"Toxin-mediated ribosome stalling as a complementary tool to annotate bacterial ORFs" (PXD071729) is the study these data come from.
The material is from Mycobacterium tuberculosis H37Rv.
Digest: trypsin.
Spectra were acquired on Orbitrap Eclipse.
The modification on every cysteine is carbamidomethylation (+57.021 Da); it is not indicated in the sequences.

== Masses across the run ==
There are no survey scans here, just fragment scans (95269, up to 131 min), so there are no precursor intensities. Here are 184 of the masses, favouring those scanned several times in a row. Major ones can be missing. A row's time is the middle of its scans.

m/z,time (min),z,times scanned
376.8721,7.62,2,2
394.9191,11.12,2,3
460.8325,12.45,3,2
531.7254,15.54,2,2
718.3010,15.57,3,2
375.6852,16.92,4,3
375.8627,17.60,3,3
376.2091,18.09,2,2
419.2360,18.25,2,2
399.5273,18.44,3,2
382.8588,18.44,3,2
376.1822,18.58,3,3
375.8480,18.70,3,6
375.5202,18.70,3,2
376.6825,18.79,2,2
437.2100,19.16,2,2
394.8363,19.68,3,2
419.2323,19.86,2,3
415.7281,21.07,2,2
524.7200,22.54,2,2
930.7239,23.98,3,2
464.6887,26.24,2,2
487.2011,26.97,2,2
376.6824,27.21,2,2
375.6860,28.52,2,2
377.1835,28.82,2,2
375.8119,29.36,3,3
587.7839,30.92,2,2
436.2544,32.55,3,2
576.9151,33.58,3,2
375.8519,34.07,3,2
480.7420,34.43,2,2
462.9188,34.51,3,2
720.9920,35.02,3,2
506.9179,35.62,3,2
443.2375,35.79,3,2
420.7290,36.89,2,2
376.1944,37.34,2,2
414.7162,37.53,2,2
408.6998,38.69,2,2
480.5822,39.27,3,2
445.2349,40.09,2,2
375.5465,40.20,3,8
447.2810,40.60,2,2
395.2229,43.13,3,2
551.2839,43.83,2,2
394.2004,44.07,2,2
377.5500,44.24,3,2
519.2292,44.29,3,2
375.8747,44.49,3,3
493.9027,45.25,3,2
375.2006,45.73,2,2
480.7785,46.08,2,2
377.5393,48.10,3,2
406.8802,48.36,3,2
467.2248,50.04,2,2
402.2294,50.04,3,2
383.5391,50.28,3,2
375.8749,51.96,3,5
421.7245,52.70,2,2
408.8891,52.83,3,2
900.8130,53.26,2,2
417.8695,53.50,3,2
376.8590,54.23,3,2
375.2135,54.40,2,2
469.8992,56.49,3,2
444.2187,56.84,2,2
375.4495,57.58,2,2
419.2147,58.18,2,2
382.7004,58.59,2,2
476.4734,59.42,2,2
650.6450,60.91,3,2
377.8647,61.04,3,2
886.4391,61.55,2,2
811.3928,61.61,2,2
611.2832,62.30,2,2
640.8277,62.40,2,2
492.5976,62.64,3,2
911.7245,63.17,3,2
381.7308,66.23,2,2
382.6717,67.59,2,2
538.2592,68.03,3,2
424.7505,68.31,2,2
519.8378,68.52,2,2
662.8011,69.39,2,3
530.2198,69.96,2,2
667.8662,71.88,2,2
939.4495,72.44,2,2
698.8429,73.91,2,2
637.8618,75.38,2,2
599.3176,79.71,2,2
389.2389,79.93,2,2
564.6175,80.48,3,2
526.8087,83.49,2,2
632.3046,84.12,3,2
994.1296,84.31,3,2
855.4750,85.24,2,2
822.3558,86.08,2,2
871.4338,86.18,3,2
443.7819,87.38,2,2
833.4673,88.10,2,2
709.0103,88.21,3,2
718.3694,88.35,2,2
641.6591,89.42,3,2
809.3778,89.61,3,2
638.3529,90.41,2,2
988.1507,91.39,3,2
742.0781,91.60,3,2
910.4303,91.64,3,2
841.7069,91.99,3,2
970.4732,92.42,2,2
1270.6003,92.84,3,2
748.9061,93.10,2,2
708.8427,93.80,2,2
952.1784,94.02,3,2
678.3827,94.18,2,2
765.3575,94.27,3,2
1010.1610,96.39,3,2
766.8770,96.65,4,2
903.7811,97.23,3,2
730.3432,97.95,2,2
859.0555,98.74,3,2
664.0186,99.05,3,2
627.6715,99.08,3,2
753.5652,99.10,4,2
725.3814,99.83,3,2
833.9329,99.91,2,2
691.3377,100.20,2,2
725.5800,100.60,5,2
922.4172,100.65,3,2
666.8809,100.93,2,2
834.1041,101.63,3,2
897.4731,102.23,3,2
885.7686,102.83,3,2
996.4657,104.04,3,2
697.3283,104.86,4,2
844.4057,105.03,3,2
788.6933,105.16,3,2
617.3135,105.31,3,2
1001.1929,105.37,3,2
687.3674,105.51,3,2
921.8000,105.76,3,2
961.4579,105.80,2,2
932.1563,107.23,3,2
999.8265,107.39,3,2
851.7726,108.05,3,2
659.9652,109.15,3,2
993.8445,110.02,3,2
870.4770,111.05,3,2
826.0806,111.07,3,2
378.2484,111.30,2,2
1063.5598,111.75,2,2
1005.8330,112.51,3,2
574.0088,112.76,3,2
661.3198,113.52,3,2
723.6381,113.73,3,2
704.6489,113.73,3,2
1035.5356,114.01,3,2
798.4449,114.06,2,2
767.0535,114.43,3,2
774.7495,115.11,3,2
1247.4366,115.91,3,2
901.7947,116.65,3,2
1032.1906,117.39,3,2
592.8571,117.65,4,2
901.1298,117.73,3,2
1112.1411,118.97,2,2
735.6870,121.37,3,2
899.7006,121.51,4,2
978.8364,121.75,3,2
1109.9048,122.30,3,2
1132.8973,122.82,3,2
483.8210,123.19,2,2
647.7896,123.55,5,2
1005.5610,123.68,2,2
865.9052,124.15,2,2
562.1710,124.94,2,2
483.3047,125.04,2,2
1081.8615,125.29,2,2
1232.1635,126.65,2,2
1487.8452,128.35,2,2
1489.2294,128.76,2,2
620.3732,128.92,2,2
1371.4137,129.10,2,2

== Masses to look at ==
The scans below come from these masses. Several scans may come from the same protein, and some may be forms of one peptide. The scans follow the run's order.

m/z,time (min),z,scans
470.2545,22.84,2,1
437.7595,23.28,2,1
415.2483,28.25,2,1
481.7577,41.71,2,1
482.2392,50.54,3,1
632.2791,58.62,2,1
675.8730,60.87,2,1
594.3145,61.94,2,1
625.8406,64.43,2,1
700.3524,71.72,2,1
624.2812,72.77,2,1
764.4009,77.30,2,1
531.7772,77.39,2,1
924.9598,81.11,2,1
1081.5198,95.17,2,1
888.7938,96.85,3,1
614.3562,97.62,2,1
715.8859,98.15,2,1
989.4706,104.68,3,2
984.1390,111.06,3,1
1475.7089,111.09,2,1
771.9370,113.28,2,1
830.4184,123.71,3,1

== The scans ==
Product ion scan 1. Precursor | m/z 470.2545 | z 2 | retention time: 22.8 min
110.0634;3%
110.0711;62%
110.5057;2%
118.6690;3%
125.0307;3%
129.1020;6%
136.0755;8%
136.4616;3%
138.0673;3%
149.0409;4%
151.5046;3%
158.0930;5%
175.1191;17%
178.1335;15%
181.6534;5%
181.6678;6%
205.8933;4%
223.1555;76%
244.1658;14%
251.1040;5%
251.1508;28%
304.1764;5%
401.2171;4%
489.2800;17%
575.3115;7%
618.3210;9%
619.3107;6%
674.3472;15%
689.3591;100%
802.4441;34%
Peak assignments: y1 175.1191, y5 489.2800, y6 618.3210, y7 689.3591, y8 802.4441, b2 251.1508, y1-NH3 158.0930, y4-NH3 401.2171, b3-H2O 304.1764, a2 223.1555, Imm-H 110.0711
Hits:
- HIAEASGVR [99%]

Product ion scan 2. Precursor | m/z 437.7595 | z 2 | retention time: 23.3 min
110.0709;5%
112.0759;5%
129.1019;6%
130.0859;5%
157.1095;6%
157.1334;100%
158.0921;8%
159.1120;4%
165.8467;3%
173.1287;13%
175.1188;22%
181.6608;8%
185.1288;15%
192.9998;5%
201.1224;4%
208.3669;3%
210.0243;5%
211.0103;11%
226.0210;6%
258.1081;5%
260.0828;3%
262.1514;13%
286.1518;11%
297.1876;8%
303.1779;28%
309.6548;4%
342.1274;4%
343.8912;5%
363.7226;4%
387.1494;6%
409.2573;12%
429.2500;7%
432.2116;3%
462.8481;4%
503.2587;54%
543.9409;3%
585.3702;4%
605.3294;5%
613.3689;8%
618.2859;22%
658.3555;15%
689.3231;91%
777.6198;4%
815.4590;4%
Peak assignments: y1 175.1188, y2 262.1514, y5 605.3294, b5 613.3689, y1-H2O 157.1095, y1-NH3 158.0921, a5 585.3702, precursor-NH3²⁺ 429.2500
Hits:
- RIITESR [90%]

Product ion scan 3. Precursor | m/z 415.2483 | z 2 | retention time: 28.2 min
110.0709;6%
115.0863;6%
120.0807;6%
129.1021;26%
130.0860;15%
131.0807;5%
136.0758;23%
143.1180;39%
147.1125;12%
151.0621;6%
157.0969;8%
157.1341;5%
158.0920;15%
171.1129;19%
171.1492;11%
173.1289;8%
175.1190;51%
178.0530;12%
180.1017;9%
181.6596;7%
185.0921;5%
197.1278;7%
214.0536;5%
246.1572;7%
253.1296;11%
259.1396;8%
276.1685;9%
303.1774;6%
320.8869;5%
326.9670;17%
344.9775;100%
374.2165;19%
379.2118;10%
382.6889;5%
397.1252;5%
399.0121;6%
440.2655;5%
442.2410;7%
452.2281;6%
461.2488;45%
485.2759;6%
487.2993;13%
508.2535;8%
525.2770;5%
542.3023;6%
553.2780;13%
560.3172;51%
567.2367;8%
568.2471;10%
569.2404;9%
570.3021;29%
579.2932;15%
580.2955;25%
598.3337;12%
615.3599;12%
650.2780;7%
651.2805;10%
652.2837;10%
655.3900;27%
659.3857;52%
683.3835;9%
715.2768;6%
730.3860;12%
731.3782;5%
Peak assignments: y1 175.1190, y2 276.1685, y4 461.2488, y5 560.3172, y6 659.3857, b2 171.1129, b7 655.3900, y1-NH3 158.0920, y2-NH3 259.1396, y5-H2O 542.3023, a2 143.1180
Hits:
- AVVVGQTR [95%]

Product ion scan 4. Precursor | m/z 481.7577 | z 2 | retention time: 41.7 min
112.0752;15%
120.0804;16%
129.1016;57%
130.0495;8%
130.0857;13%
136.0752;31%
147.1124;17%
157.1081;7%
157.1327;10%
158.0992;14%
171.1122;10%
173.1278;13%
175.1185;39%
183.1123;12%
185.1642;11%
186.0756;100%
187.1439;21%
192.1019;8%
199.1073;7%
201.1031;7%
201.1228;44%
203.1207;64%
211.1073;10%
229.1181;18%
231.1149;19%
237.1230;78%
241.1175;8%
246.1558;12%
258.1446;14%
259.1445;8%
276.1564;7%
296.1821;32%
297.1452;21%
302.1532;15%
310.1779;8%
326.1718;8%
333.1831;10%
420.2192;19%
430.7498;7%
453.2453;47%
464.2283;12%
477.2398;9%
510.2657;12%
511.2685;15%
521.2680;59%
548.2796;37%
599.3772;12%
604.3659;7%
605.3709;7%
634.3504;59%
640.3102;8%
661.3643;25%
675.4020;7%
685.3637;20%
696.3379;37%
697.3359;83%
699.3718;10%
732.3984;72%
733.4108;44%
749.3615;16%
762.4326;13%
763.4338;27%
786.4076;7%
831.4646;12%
Peak assignments: y1 175.1185, y4 477.2398, y5 548.2796, y6 661.3643, y7 732.3984, y8 831.4646, b2 231.1149, b3 302.1532, y1-H2O 157.1081, a2 203.1207
Hits:
- MVALASNTR [99%]

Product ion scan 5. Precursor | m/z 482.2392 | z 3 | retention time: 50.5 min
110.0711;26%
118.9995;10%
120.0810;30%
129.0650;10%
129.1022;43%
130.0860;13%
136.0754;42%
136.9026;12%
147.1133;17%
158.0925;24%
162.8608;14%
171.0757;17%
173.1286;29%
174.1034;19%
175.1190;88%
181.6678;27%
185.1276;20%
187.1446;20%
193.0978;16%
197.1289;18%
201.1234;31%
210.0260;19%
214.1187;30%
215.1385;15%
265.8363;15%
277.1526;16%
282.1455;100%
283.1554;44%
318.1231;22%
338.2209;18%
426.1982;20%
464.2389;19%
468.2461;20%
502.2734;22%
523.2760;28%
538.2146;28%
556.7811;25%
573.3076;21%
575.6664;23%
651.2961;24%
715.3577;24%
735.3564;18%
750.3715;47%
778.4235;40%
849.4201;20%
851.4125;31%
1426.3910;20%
Peak assignments: none
Hits: not identified

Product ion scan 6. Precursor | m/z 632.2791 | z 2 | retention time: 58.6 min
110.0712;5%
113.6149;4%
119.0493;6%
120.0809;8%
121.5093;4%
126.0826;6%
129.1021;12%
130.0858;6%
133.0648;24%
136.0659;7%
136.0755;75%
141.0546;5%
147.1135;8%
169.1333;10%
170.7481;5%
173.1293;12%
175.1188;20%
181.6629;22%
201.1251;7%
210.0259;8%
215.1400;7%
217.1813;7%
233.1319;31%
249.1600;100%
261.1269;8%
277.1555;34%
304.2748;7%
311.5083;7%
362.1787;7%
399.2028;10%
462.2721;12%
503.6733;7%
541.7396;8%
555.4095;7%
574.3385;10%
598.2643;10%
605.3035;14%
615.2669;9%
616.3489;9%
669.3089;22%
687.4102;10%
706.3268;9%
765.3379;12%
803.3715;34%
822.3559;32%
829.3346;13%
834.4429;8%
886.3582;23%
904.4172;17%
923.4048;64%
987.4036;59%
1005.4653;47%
Peak assignments: y1 175.1188, y4 598.2643, y5 669.3089, y6 829.3346, y7 886.3582, y8 987.4036, b2 277.1555, y5-CH4SO 605.3035, y6-CH4SO 765.3379, y7-CH4SO 822.3559, y8-CH4SO 923.4048, y9-H2O²⁺ 541.7396, a2 249.1600, LT internal 215.1400, Imm-F 120.0809, Imm-Y 136.0755
Hits:
- YLTGCAEM(+15.99)FR [99%]

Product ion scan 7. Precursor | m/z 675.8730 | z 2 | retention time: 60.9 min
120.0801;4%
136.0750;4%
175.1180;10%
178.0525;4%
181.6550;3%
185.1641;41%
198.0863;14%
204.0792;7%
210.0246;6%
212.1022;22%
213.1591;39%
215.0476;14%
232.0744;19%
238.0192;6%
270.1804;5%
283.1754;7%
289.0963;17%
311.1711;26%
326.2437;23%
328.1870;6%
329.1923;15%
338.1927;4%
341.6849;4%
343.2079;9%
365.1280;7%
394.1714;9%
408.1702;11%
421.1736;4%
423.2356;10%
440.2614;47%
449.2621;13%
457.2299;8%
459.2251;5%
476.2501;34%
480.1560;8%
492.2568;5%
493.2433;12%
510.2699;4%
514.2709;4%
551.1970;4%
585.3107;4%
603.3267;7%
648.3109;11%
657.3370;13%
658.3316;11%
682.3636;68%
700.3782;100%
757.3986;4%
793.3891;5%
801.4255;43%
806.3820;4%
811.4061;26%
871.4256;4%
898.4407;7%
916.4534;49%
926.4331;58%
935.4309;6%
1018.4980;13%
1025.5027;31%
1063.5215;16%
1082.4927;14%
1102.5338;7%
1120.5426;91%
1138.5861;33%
Peak assignments: y1 175.1180, y3 329.1923, y5 514.2709, y6 585.3107, y7 682.3636, y7²⁺ 341.6849, y8 811.4061, y9 926.4331, y10 1025.5027, y11 1138.5861, b2 213.1591, b3 326.2437, y8-H2O 793.3891, a2 185.1641, LVD internal 328.1870, LVDE internal 457.2299
Hits:
- VILVDEPAGQPGR [99%]
Probable second peptide in the scan: ACGFDTPYPPAR/2 at m/z 676.31, with b2 232.0744, b3 289.0963, y3 343.2079, y4 440.2614, y5 603.3267, y6 700.3782, y7 801.4255, y8 916.4534, y9 1063.5215, y10 1120.5426

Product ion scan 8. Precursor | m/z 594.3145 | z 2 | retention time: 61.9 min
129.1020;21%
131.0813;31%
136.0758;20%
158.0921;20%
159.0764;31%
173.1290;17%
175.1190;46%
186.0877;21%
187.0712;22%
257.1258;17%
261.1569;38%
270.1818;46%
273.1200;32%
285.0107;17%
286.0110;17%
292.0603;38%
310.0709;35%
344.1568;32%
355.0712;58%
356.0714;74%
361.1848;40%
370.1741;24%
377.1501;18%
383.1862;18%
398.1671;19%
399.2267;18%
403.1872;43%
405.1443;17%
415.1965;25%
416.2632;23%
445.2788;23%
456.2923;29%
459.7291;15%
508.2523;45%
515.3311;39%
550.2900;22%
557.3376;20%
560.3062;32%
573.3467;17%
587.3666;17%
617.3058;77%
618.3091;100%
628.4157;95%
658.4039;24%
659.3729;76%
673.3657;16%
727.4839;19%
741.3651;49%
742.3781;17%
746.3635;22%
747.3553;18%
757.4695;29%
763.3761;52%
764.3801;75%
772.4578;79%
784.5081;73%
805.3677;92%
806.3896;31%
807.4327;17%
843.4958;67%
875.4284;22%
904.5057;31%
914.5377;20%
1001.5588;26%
Peak assignments: y1 175.1190, y3 416.2632, y4 515.3311, y5 628.4157, y6 727.4839, y7 784.5081, y9 1001.5588, b2 187.0712, y1-NH3 158.0921, a2 159.0764
Hits:
- GEGCGVIVLQR [99%]
Probable second peptide in the scan: SANAAIVDAINK/2 at m/z 593.82, with y2 261.1569, b3 273.1200, b4 344.1568, b5 415.1965, y4 445.2788, y5 560.3062, y6 659.3729, b8 742.3781, y7 772.4578, y8 843.4958, y9 914.5377

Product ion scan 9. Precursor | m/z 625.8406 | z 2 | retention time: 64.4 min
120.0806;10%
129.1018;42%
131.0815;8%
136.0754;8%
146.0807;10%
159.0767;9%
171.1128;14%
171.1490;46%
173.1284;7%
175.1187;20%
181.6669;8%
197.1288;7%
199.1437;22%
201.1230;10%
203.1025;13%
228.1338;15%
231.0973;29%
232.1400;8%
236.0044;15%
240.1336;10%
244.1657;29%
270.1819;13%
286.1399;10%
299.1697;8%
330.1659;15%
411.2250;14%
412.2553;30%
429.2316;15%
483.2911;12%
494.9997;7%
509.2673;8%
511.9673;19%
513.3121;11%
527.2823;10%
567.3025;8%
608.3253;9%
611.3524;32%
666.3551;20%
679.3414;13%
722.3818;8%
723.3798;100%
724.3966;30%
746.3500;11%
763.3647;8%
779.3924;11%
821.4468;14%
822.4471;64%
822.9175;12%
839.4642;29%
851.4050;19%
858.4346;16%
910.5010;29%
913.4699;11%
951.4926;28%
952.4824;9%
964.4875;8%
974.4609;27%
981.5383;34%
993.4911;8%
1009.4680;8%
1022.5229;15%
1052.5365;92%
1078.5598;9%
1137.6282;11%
Peak assignments: y1 175.1187, y2 232.1400, y6 666.3551, y7 723.3798, y8 822.4471, y9 951.4926, y10 1052.5365, b2 199.1437, b4 429.2316, b4-H2O 411.2250, a2 171.1490, EVG internal 286.1399, VTE internal 330.1659, Imm-Y 136.0754
Hits:
- VVTEVGSALYGR [99%]

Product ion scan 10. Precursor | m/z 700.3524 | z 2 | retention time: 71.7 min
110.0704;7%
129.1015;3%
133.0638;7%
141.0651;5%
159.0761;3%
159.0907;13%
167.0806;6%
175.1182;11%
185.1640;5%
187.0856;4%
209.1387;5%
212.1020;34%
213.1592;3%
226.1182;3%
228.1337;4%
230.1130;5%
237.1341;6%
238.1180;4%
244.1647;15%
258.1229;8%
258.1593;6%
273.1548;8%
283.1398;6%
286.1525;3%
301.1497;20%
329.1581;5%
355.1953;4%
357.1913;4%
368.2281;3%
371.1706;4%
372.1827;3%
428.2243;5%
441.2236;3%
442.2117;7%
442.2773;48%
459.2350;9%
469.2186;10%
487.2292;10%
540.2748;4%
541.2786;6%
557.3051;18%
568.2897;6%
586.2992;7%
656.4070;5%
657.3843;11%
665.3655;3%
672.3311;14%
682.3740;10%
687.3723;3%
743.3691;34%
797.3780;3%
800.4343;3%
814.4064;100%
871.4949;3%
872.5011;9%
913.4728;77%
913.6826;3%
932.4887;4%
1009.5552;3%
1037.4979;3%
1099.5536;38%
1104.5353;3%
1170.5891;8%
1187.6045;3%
Peak assignments: y1 175.1182, y4 442.2773, y5 557.3051, y6 672.3311, y7 743.3691, y7²⁺ 372.1827, y8 814.4064, y9 913.4728, y10 1099.5536, y11 1170.5891, b2 159.0761, b3 230.1130, b4 301.1497, b5 487.2292, b6 586.2992, y3-NH3 368.2281, y5-NH3 540.2748, y8-NH3 797.3780, y10-H2O²⁺ 541.2786, b2-H2O 141.0651, b3-H2O 212.1020, b4-H2O 283.1398, b5-H2O 469.2186, b6-H2O 568.2897, a4 273.1548, a5 459.2350, AW internal 258.1229, WV-CO internal 258.1593, WV internal 286.1525, AAW internal 329.1581, AWV internal 357.1913, Imm-W 159.0907
Hits:
- GTAAWVAADDGPIR [99%]

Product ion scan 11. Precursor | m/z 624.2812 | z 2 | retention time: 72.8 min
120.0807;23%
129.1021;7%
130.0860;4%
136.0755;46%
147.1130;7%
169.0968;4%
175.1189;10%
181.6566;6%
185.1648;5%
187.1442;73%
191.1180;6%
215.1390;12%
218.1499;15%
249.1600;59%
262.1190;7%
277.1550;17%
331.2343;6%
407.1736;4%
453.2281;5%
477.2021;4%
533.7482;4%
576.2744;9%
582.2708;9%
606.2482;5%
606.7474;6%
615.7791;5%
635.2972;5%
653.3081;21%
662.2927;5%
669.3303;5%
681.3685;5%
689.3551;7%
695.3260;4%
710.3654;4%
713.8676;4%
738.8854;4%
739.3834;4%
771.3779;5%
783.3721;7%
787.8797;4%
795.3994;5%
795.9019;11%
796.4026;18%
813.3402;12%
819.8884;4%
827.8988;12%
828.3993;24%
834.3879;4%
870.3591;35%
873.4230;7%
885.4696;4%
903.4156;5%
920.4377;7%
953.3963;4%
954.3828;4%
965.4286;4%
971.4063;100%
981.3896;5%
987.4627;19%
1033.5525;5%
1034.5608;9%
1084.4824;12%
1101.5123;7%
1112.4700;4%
Against scan 6, this peptide measures about 16.00 Da lighter. The peaks in common include that scan's b2 and y1. Shifted by that mass: scan 6's y4 to 582.2708, y5 to 653.3081, y6 to 813.3402, y7 to 870.3591, y8 to 971.4063.
Peak assignments: y1 175.1189, y3 453.2281, y4 582.2708, y5 653.3081, y6 813.3402, y6²⁺ 407.1736, y7 870.3591, y8 971.4063, y9 1084.4824, b2 277.1550, y5-H2O 635.2972, y8-H2O 953.3963, y8-NH3 954.3828, y8-H2O²⁺ 477.2021, y9-H2O²⁺ 533.7482, a2 249.1600, LT-CO internal 187.1442, LT internal 215.1390, Imm-F 120.0807, Imm-Y 136.0755
Hits:
- YLTGCAEMFR [99%]

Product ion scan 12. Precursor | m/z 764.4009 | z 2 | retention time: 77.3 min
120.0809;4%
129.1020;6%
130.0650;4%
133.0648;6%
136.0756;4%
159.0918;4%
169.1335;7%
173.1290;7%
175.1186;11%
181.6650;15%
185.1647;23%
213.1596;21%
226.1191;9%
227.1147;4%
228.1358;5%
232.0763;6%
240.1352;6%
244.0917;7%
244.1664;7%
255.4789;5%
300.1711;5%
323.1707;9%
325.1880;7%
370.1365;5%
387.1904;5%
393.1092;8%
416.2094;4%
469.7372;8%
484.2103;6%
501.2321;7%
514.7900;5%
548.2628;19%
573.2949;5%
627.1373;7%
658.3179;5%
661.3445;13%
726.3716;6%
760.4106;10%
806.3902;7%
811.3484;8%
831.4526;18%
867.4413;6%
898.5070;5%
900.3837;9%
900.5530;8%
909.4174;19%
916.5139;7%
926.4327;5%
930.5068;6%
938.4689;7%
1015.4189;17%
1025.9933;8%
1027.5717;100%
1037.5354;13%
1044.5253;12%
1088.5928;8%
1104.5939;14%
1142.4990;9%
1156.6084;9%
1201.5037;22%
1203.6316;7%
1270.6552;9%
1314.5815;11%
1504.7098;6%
Peak assignments: y1 175.1186, y5 548.2628, y6 661.3445, y7 760.4106, y8 831.4526, y9 930.5068, y10 1027.5717, y11 1156.6084, y12 1270.6552, b5 501.2321, b9 867.4413, b3-H2O 240.1352, b5-NH3 484.2103
Hits:
- GSINEPVAVIGVGCR [99%]
Probable second peptide in the scan: LQAERPGDAVLSEEAHDDLAR/3 at m/z 764.71, with y8 926.4327, b9 938.4689, b10 1037.5354, y10 1142.4990

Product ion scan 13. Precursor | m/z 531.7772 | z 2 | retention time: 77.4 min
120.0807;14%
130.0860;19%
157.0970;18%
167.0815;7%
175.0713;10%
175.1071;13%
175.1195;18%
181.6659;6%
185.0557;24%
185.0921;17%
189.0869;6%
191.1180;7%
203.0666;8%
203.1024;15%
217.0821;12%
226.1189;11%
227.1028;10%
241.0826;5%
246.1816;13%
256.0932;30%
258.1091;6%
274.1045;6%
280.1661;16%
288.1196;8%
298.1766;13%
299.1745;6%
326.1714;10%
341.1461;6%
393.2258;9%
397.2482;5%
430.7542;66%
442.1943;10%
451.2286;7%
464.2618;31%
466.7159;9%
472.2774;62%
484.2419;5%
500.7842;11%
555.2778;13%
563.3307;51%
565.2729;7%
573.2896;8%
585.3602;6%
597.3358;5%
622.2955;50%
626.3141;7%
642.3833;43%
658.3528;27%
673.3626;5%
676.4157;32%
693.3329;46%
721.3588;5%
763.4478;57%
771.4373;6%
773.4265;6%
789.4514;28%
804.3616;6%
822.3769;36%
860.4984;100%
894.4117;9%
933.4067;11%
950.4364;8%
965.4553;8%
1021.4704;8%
Peak assignments: y2 246.1816, y4 472.2774, y5 585.3602, y6 642.3833, y7 789.4514, b2 203.0666, b3 274.1045, y1-NH3 130.0860, y7-H2O 771.4373, b2-H2O 185.0557, b3-H2O 256.0932, a2 175.0713, PEV internal 326.1714, Imm-F 120.0807
Hits:
- DSAFGIPEVK [99%]
Probable second peptide in the scan: TDAATLAQEAGNFER/3 at m/z 531.92, with y1 175.1195, b2 217.0821, b3 288.1196, y3 451.2286, y4 565.2729, b6 573.2896, y5 622.2955, y6 693.3329, y7 822.3769, y8 950.4364, y9 1021.4704

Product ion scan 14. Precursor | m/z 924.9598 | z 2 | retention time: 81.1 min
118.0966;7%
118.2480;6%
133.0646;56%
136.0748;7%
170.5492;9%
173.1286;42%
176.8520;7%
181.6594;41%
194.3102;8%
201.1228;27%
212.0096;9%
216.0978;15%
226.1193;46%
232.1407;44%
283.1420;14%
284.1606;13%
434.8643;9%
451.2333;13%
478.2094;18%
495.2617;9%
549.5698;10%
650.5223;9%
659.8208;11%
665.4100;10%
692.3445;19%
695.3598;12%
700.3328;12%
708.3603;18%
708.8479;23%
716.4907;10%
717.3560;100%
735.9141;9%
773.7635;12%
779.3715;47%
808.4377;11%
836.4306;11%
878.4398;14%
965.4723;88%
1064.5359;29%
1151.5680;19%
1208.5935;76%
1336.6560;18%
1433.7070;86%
Peak assignments: y2 232.1407, y4 478.2094, y6 692.3445, y7 779.3715, y8 878.4398, y9 965.4723, y10 1064.5359, y11 1151.5680, y12 1208.5935, y13 1336.6560, y14 1433.7070, y14²⁺ 717.3560, b2 201.1228, y13-H2O²⁺ 659.8208, y14-NH3²⁺ 708.8479, b3-H2O 284.1606, a2 173.1286, TN internal 216.0978, PQ internal 226.1193, PQG internal 283.1420
Hits:
- TVTNPQGSVSVSTLMDGR [99%]

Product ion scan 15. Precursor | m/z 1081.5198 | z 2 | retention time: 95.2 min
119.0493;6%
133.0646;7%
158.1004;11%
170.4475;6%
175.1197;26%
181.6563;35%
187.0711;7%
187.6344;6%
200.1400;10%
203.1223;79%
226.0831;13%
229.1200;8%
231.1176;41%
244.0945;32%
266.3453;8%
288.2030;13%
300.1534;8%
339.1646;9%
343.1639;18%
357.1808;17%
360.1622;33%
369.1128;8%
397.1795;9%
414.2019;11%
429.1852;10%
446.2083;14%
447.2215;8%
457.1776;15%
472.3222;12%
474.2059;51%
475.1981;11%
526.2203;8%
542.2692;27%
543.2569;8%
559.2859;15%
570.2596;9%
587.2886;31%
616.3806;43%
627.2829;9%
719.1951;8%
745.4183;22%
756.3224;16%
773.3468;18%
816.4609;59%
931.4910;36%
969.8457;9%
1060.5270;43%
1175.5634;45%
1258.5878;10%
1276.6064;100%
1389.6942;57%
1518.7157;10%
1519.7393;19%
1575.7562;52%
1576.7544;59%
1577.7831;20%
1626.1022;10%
Peak assignments: y1 175.1197, y2 288.2030, y4 472.3222, y6 616.3806, y7 745.4183, y8 816.4609, y9 931.4910, y10 1060.5270, y11 1175.5634, y12 1276.6064, y13 1389.6942, y14 1518.7157, y15 1575.7562, b2 231.1176, b3 360.1622, b4 474.2059, b5 587.2886, b7 773.3468, y12-H2O 1258.5878, b4-NH3 457.1776, b5-NH3 570.2596, b6-NH3 627.2829, b7-NH3 756.3224, a2 203.1223, a4 446.2083, GE internal 187.0711, EN-H2O internal 226.0831, VE internal 229.1200, EN internal 244.0945, VEN internal 343.1639, ENI internal 357.1808, ENIG internal 414.2019, y15 M+1 1576.7544
Hits:
- MVENIGELTDEDAEGSALLR [99%]

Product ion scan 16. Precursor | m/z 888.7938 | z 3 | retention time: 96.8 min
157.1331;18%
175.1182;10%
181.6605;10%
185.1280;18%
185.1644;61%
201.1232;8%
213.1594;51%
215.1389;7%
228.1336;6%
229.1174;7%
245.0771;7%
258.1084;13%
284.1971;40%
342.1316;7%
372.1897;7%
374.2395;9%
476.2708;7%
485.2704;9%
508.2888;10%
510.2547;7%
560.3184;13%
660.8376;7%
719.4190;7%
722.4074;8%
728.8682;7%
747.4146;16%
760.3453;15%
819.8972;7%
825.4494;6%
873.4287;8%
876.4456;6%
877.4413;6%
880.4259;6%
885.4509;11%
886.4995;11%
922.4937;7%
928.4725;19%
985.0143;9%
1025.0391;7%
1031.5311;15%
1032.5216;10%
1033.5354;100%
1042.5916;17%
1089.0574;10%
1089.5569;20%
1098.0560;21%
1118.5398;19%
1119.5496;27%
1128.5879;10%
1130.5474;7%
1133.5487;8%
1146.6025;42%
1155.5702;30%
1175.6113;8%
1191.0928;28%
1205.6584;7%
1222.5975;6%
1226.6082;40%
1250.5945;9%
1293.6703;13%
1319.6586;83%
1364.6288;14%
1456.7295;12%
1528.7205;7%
Peak assignments: y1 175.1182, y4 508.2888, y11 1222.5975, y12 1319.6586, y13 1456.7295, y13²⁺ 728.8682, y17²⁺ 928.4725, y18²⁺ 985.0143, y19²⁺ 1033.5354, y20²⁺ 1098.0560, y21²⁺ 1155.5702, y22²⁺ 1191.0928, y23²⁺ 1226.6082, b2 213.1594, b3 284.1971, y10-NH3 1118.5398, y15-NH3²⁺ 819.8972, y16-NH3²⁺ 876.4456, y20-H2O²⁺ 1089.0574, y20-NH3²⁺ 1089.5569, a2 185.1644, LA-CO internal 157.1331, LA internal 185.1280, LS internal 201.1232, VE internal 229.1174, DE internal 245.0771, EQ internal 258.1084, DEP internal 342.1316
Hits:
- VLAADEPLSLQAHPSAEQAVEGYLR [99%]

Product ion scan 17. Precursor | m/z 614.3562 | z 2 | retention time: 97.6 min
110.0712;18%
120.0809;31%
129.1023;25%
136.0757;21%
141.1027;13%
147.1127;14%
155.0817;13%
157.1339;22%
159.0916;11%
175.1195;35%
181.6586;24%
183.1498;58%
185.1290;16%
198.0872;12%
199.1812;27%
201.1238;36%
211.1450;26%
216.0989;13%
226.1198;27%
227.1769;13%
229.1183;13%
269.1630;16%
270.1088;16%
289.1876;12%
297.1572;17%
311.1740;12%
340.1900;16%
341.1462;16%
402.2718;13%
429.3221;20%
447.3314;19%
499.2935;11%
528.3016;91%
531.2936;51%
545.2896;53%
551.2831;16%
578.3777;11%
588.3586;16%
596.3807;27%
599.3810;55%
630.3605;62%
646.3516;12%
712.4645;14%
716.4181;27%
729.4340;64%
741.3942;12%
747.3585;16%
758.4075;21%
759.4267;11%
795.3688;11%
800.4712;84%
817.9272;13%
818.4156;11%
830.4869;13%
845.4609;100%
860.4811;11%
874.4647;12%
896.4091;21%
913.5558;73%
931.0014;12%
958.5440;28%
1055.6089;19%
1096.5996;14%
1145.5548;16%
Peak assignments: y1 175.1195, y5 531.2936, y6 630.3605, y7 729.4340, y8 800.4712, y9 913.5558, b3 216.0989, b6 499.2935, b3-H2O 198.0872, b4-H2O 297.1572
Hits:
- AGSVLAVVGELGR [99%]

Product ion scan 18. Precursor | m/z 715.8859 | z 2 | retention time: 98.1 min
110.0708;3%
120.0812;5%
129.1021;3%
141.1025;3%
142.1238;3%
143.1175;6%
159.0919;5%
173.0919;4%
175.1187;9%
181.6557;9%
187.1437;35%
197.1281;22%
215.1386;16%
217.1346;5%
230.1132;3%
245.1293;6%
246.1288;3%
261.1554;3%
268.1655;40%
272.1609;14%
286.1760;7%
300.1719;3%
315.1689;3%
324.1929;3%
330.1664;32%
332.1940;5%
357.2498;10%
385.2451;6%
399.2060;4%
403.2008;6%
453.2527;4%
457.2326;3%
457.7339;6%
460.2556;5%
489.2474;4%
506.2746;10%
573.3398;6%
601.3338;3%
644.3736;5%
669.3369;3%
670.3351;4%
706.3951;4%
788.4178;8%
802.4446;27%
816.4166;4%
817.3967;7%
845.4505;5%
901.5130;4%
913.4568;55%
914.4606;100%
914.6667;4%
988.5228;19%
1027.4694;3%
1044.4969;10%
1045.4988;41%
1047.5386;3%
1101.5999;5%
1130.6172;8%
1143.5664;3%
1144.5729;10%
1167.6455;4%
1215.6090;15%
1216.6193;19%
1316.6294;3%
Peak assignments: y2 261.1554, y3 332.1940, y4 460.2556, y5 573.3398, y6 644.3736, y8 802.4446, y9 988.5228, y10 1101.5999, y11 1216.6193, b2 215.1386, b3 330.1664, y1-H2O 129.1021, y3-NH3 315.1689, b2-H2O 197.1281, a2 187.1437, SAA internal 230.1132, Imm-W 159.0919
Hits:
- TLDLWSAALQANK [99%]
Probable second peptide in the scan: ITAVMPFYPYAR/2 at m/z 714.87, with y1 175.1187, b3 286.1760, b4 385.2451, y4 506.2746, y5 669.3369, y7 913.4568, y8 1044.4969, y9 1143.5664

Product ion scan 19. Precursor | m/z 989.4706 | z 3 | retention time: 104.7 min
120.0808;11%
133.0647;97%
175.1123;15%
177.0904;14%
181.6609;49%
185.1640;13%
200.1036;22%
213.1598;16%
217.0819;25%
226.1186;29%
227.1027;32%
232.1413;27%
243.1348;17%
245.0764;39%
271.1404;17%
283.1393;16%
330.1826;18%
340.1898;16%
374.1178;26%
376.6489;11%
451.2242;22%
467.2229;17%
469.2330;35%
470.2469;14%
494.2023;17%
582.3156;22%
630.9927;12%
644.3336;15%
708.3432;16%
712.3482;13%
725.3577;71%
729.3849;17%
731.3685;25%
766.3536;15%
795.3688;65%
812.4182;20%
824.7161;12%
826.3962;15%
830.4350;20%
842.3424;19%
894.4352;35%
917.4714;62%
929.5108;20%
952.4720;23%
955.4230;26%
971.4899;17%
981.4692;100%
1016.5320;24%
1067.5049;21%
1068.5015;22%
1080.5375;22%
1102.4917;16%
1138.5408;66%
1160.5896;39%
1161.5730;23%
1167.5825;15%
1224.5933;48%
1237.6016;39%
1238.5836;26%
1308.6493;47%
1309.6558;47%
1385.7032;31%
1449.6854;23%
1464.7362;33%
Peak assignments: y2 232.1413, y4 494.2023, y6 708.3432, y7 795.3688, y8 894.4352, y9 981.4692, y10 1080.5375, y11 1167.5825, y12 1224.5933, y14 1449.6854, y14²⁺ 725.3577, b2 245.0764, b3 374.1178, b7 842.3424, b8 955.4230, b9 1102.4917, y6-CH4SO 644.3336, y7-CH4SO 731.3685, y8-CH4SO 830.4350, y9-CH4SO 917.4714, y10-CH4SO 1016.5320, y12-CH4SO 1160.5896, y14-CH4SO 1385.7032, a2 217.0819, PQG internal 283.1393, PEL internal 340.1898, EPEL internal 469.2330, PELEL internal 582.3156, PELELF internal 729.3849, Imm-F 120.0808
Hits:
- DEEPELELFTVTNPQGSVSVSTLM(+15.99)DGR [99%]
Probable second peptide in the scan: AQAELGVAVADSVLADYER/2 at m/z 989.00, with b2 200.1036, b3 271.1404, y3 467.2229, y8 952.4720, y9 1067.5049, y10 1138.5408, y11 1237.6016, y12 1308.6493, y14 1464.7362

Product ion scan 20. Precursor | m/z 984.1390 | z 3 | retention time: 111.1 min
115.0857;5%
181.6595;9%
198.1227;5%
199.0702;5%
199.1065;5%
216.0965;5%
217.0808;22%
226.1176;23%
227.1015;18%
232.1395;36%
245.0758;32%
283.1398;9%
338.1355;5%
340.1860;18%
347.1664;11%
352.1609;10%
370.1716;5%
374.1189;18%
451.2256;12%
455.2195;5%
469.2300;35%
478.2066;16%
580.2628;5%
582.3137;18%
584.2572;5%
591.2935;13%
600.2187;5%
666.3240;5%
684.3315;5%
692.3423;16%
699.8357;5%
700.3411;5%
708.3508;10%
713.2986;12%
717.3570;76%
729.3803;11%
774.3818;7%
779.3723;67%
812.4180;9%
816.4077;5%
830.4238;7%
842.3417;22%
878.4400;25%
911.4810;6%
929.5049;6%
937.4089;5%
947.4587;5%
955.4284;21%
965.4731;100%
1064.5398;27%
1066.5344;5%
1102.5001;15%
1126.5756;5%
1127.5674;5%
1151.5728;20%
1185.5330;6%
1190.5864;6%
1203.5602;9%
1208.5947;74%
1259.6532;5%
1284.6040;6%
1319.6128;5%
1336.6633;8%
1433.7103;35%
Compared with scan 19, the neutral mass is about 15.99 Da lighter. Shared peaks include that scan's b2, b3, b7, b8, b9 and y2. Moved by the same mass: scan 19's y4 to 478.2066, y6 to 692.3423, y7 to 779.3723, y8 to 878.4400, y9 to 965.4731.
Peak assignments: y2 232.1395, y3 347.1664, y4 478.2066, y5 591.2935, y6 692.3423, y7 779.3723, y8 878.4400, y9 965.4731, y10 1064.5398, y11 1151.5728, y12 1208.5947, y13 1336.6633, y14 1433.7103, y14²⁺ 717.3570, y15²⁺ 774.3818, b2 245.0758, b3 374.1189, b5 600.2187, b6 713.2986, b7 842.3417, b8 955.4284, b9 1102.5001, b10 1203.5602, y9-H2O 947.4587, y12-H2O 1190.5864, y13-NH3 1319.6128, y14-H2O²⁺ 708.3508, b8-H2O 937.4089, b10-H2O 1185.5330, b11-H2O 1284.6040, a2 217.0808, PQ-CO internal 198.1227, EP-CO internal 199.1065, TN internal 216.0965, PQ internal 226.1176, EP internal 227.1015, PQG internal 283.1398, PEL internal 340.1860, PQGS internal 370.1716, EPEL internal 469.2300, PELEL internal 582.3137, PELELF internal 729.3803
Hits:
- DEEPELELFTVTNPQGSVSVSTLMDGR [99%]

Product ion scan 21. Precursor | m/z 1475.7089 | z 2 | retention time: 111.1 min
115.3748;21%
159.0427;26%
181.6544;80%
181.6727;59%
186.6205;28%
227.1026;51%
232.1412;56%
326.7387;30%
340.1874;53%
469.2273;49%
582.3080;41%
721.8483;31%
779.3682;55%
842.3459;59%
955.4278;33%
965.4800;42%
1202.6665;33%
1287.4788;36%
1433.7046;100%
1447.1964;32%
The same neutral mass as scan 20, in a different charge state and at about the same time. Shared peaks include scan 20's b7, b8, y2, y7, y9 and y14.
Peak assignments: y2 232.1412, y7 779.3682, y9 965.4800, y14 1433.7046, b7 842.3459, b8 955.4278, PEL internal 340.1874, EPEL internal 469.2273
Hits:
- DEEPELELFTVTNPQGSVSVSTLMDGR [60%]
- other [40%]

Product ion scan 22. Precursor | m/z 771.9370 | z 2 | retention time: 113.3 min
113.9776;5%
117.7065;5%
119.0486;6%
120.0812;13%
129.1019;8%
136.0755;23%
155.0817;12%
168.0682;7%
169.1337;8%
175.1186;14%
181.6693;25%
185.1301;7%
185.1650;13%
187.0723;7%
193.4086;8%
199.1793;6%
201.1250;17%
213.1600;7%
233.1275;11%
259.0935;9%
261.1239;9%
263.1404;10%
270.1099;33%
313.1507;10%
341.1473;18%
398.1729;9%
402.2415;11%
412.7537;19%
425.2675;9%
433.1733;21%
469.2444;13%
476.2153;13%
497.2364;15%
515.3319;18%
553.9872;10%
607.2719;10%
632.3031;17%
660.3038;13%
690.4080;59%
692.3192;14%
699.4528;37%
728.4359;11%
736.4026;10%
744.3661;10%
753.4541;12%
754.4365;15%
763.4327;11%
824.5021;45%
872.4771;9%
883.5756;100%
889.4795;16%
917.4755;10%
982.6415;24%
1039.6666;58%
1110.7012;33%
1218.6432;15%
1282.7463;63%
Peak assignments: y1 175.1186, y4 515.3319, y6 699.4528, y8 883.5756, y9 982.6415, y10 1039.6666, y11 1110.7012, y13 1282.7463, y14²⁺ 690.4080, b2 261.1239, b4 433.1733, b7 660.3038, a2 233.1275, a7 632.3031, precursor-NH3²⁺ 763.4327, PG internal 155.0817, LA internal 185.1301, VL-CO internal 185.1650, DA internal 187.0723, VL internal 213.1600, PGD internal 270.1099, PGDA internal 341.1473, PGDAGV internal 497.2364, Imm-Y 136.0755
Hits:
- YPGDAGVLAALLLNR [99%]

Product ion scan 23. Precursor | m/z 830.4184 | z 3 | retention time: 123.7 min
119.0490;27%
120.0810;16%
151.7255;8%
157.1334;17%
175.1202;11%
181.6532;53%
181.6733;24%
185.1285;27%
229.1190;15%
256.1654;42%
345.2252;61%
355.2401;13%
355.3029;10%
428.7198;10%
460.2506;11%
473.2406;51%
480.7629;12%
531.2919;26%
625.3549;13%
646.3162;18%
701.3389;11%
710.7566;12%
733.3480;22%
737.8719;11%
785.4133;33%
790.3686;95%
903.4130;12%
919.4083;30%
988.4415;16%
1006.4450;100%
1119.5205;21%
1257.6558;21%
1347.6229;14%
Peak assignments: y1 175.1202, y3 345.2252, y4 460.2506, y5 531.2919, y6 646.3162, y7 733.3480, y8 790.3686, y9 919.4083, y10 1006.4450, y11 1119.5205, y13 1347.6229, b2 185.1285, b3 256.1654, b4 355.2401, b8 785.4133, b12 1257.6558, y10-H2O 988.4415, a2 157.1334, DL internal 229.1190, LDPF internal 473.2406, Imm-F 120.0810
Hits:
- ALAVSDLDPFIDLLSEGSDADGLR [99%]

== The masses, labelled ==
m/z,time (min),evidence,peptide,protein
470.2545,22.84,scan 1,HIAEASGVR,thiL
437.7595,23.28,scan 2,RIITESR,echA1
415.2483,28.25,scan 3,AVVVGQTR,pks6
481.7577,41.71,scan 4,MVALASNTR,pks6
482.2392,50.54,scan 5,unlabelled,-
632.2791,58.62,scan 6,YLTGCAEM(+15.99)FR,cmaA1
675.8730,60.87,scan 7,VILVDEPAGQPGR,Rv2886c
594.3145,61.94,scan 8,GEGCGVIVLQR,pks6
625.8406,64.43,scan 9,VVTEVGSALYGR,Rv2886c
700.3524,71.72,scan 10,GTAAWVAADDGPIR,manA
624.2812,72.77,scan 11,YLTGCAEMFR,cmaA1
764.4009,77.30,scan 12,GSINEPVAVIGVGCR,pks6
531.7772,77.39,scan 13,DSAFGIPEVK,echA1
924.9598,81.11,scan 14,TVTNPQGSVSVSTLMDGR,espH
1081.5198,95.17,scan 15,MVENIGELTDEDAEGSALLR,espH
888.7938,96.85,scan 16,VLAADEPLSLQAHPSAEQAVEGYLR,manA
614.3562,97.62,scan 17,AGSVLAVVGELGR,thiL
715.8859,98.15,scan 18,TLDLWSAALQANK,cmaA1
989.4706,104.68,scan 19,DEEPELELFTVTNPQGSVSVSTLM(+15.99)DGR,espH
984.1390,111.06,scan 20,DEEPELELFTVTNPQGSVSVSTLMDGR,espH
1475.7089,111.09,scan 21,DEEPELELFTVTNPQGSVSVSTLMDGR (uncertain),"espH, if the peptide is right"
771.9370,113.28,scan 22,YPGDAGVLAALLLNR,manA
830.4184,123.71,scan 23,ALAVSDLDPFIDLLSEGSDADGLR,manA

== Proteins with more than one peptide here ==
- Scans 1 and 17: 2 peptides of Thiamine-monophosphate kinase (thiL, P9WG71). These scans cover residues 167-179 and 235-243 of its 333 residues.
- Scans 2 and 13: 2 peptides of Enoyl-CoA hydratase EchA19 (echA1, P96404). These scans cover residues 129-138 and 214-220 of its 262 residues.
- Scans 3, 4, 8 and 12: 4 peptides of Probable membrane bound polyketide synthase Pks6 (pks6, O86335). These scans cover residues 103-117, 332-342, 594-601 and 1131-1139 of its 1402 residues.
- Scans 6, 11 and 18: 2 peptides of Cyclopropane mycolic acid synthase 1 (cmaA1, P9WPB7). These scans cover residues 235-247 and 265-274 of its 287 residues.
- Scans 7 and 9: 2 peptides of Uncharacterized protein Rv2886c (Rv2886c, P9WL35). These scans cover residues 136-148 and 188-199 of its 295 residues.
- Scans 10, 16, 22 and 23: 4 peptides of mannose-6-phosphate isomerase (manA, O05898). These scans cover residues 87-111, 160-183, 233-247 and 379-392 of its 408 residues.
- Scans 14, 15, 19 and 20: 3 peptides of ESX-1 secretion-associated protein EspH (espH, O69732). These scans cover residues 58-84 and 125-144 of its 183 residues. Scan 21 may belong here too.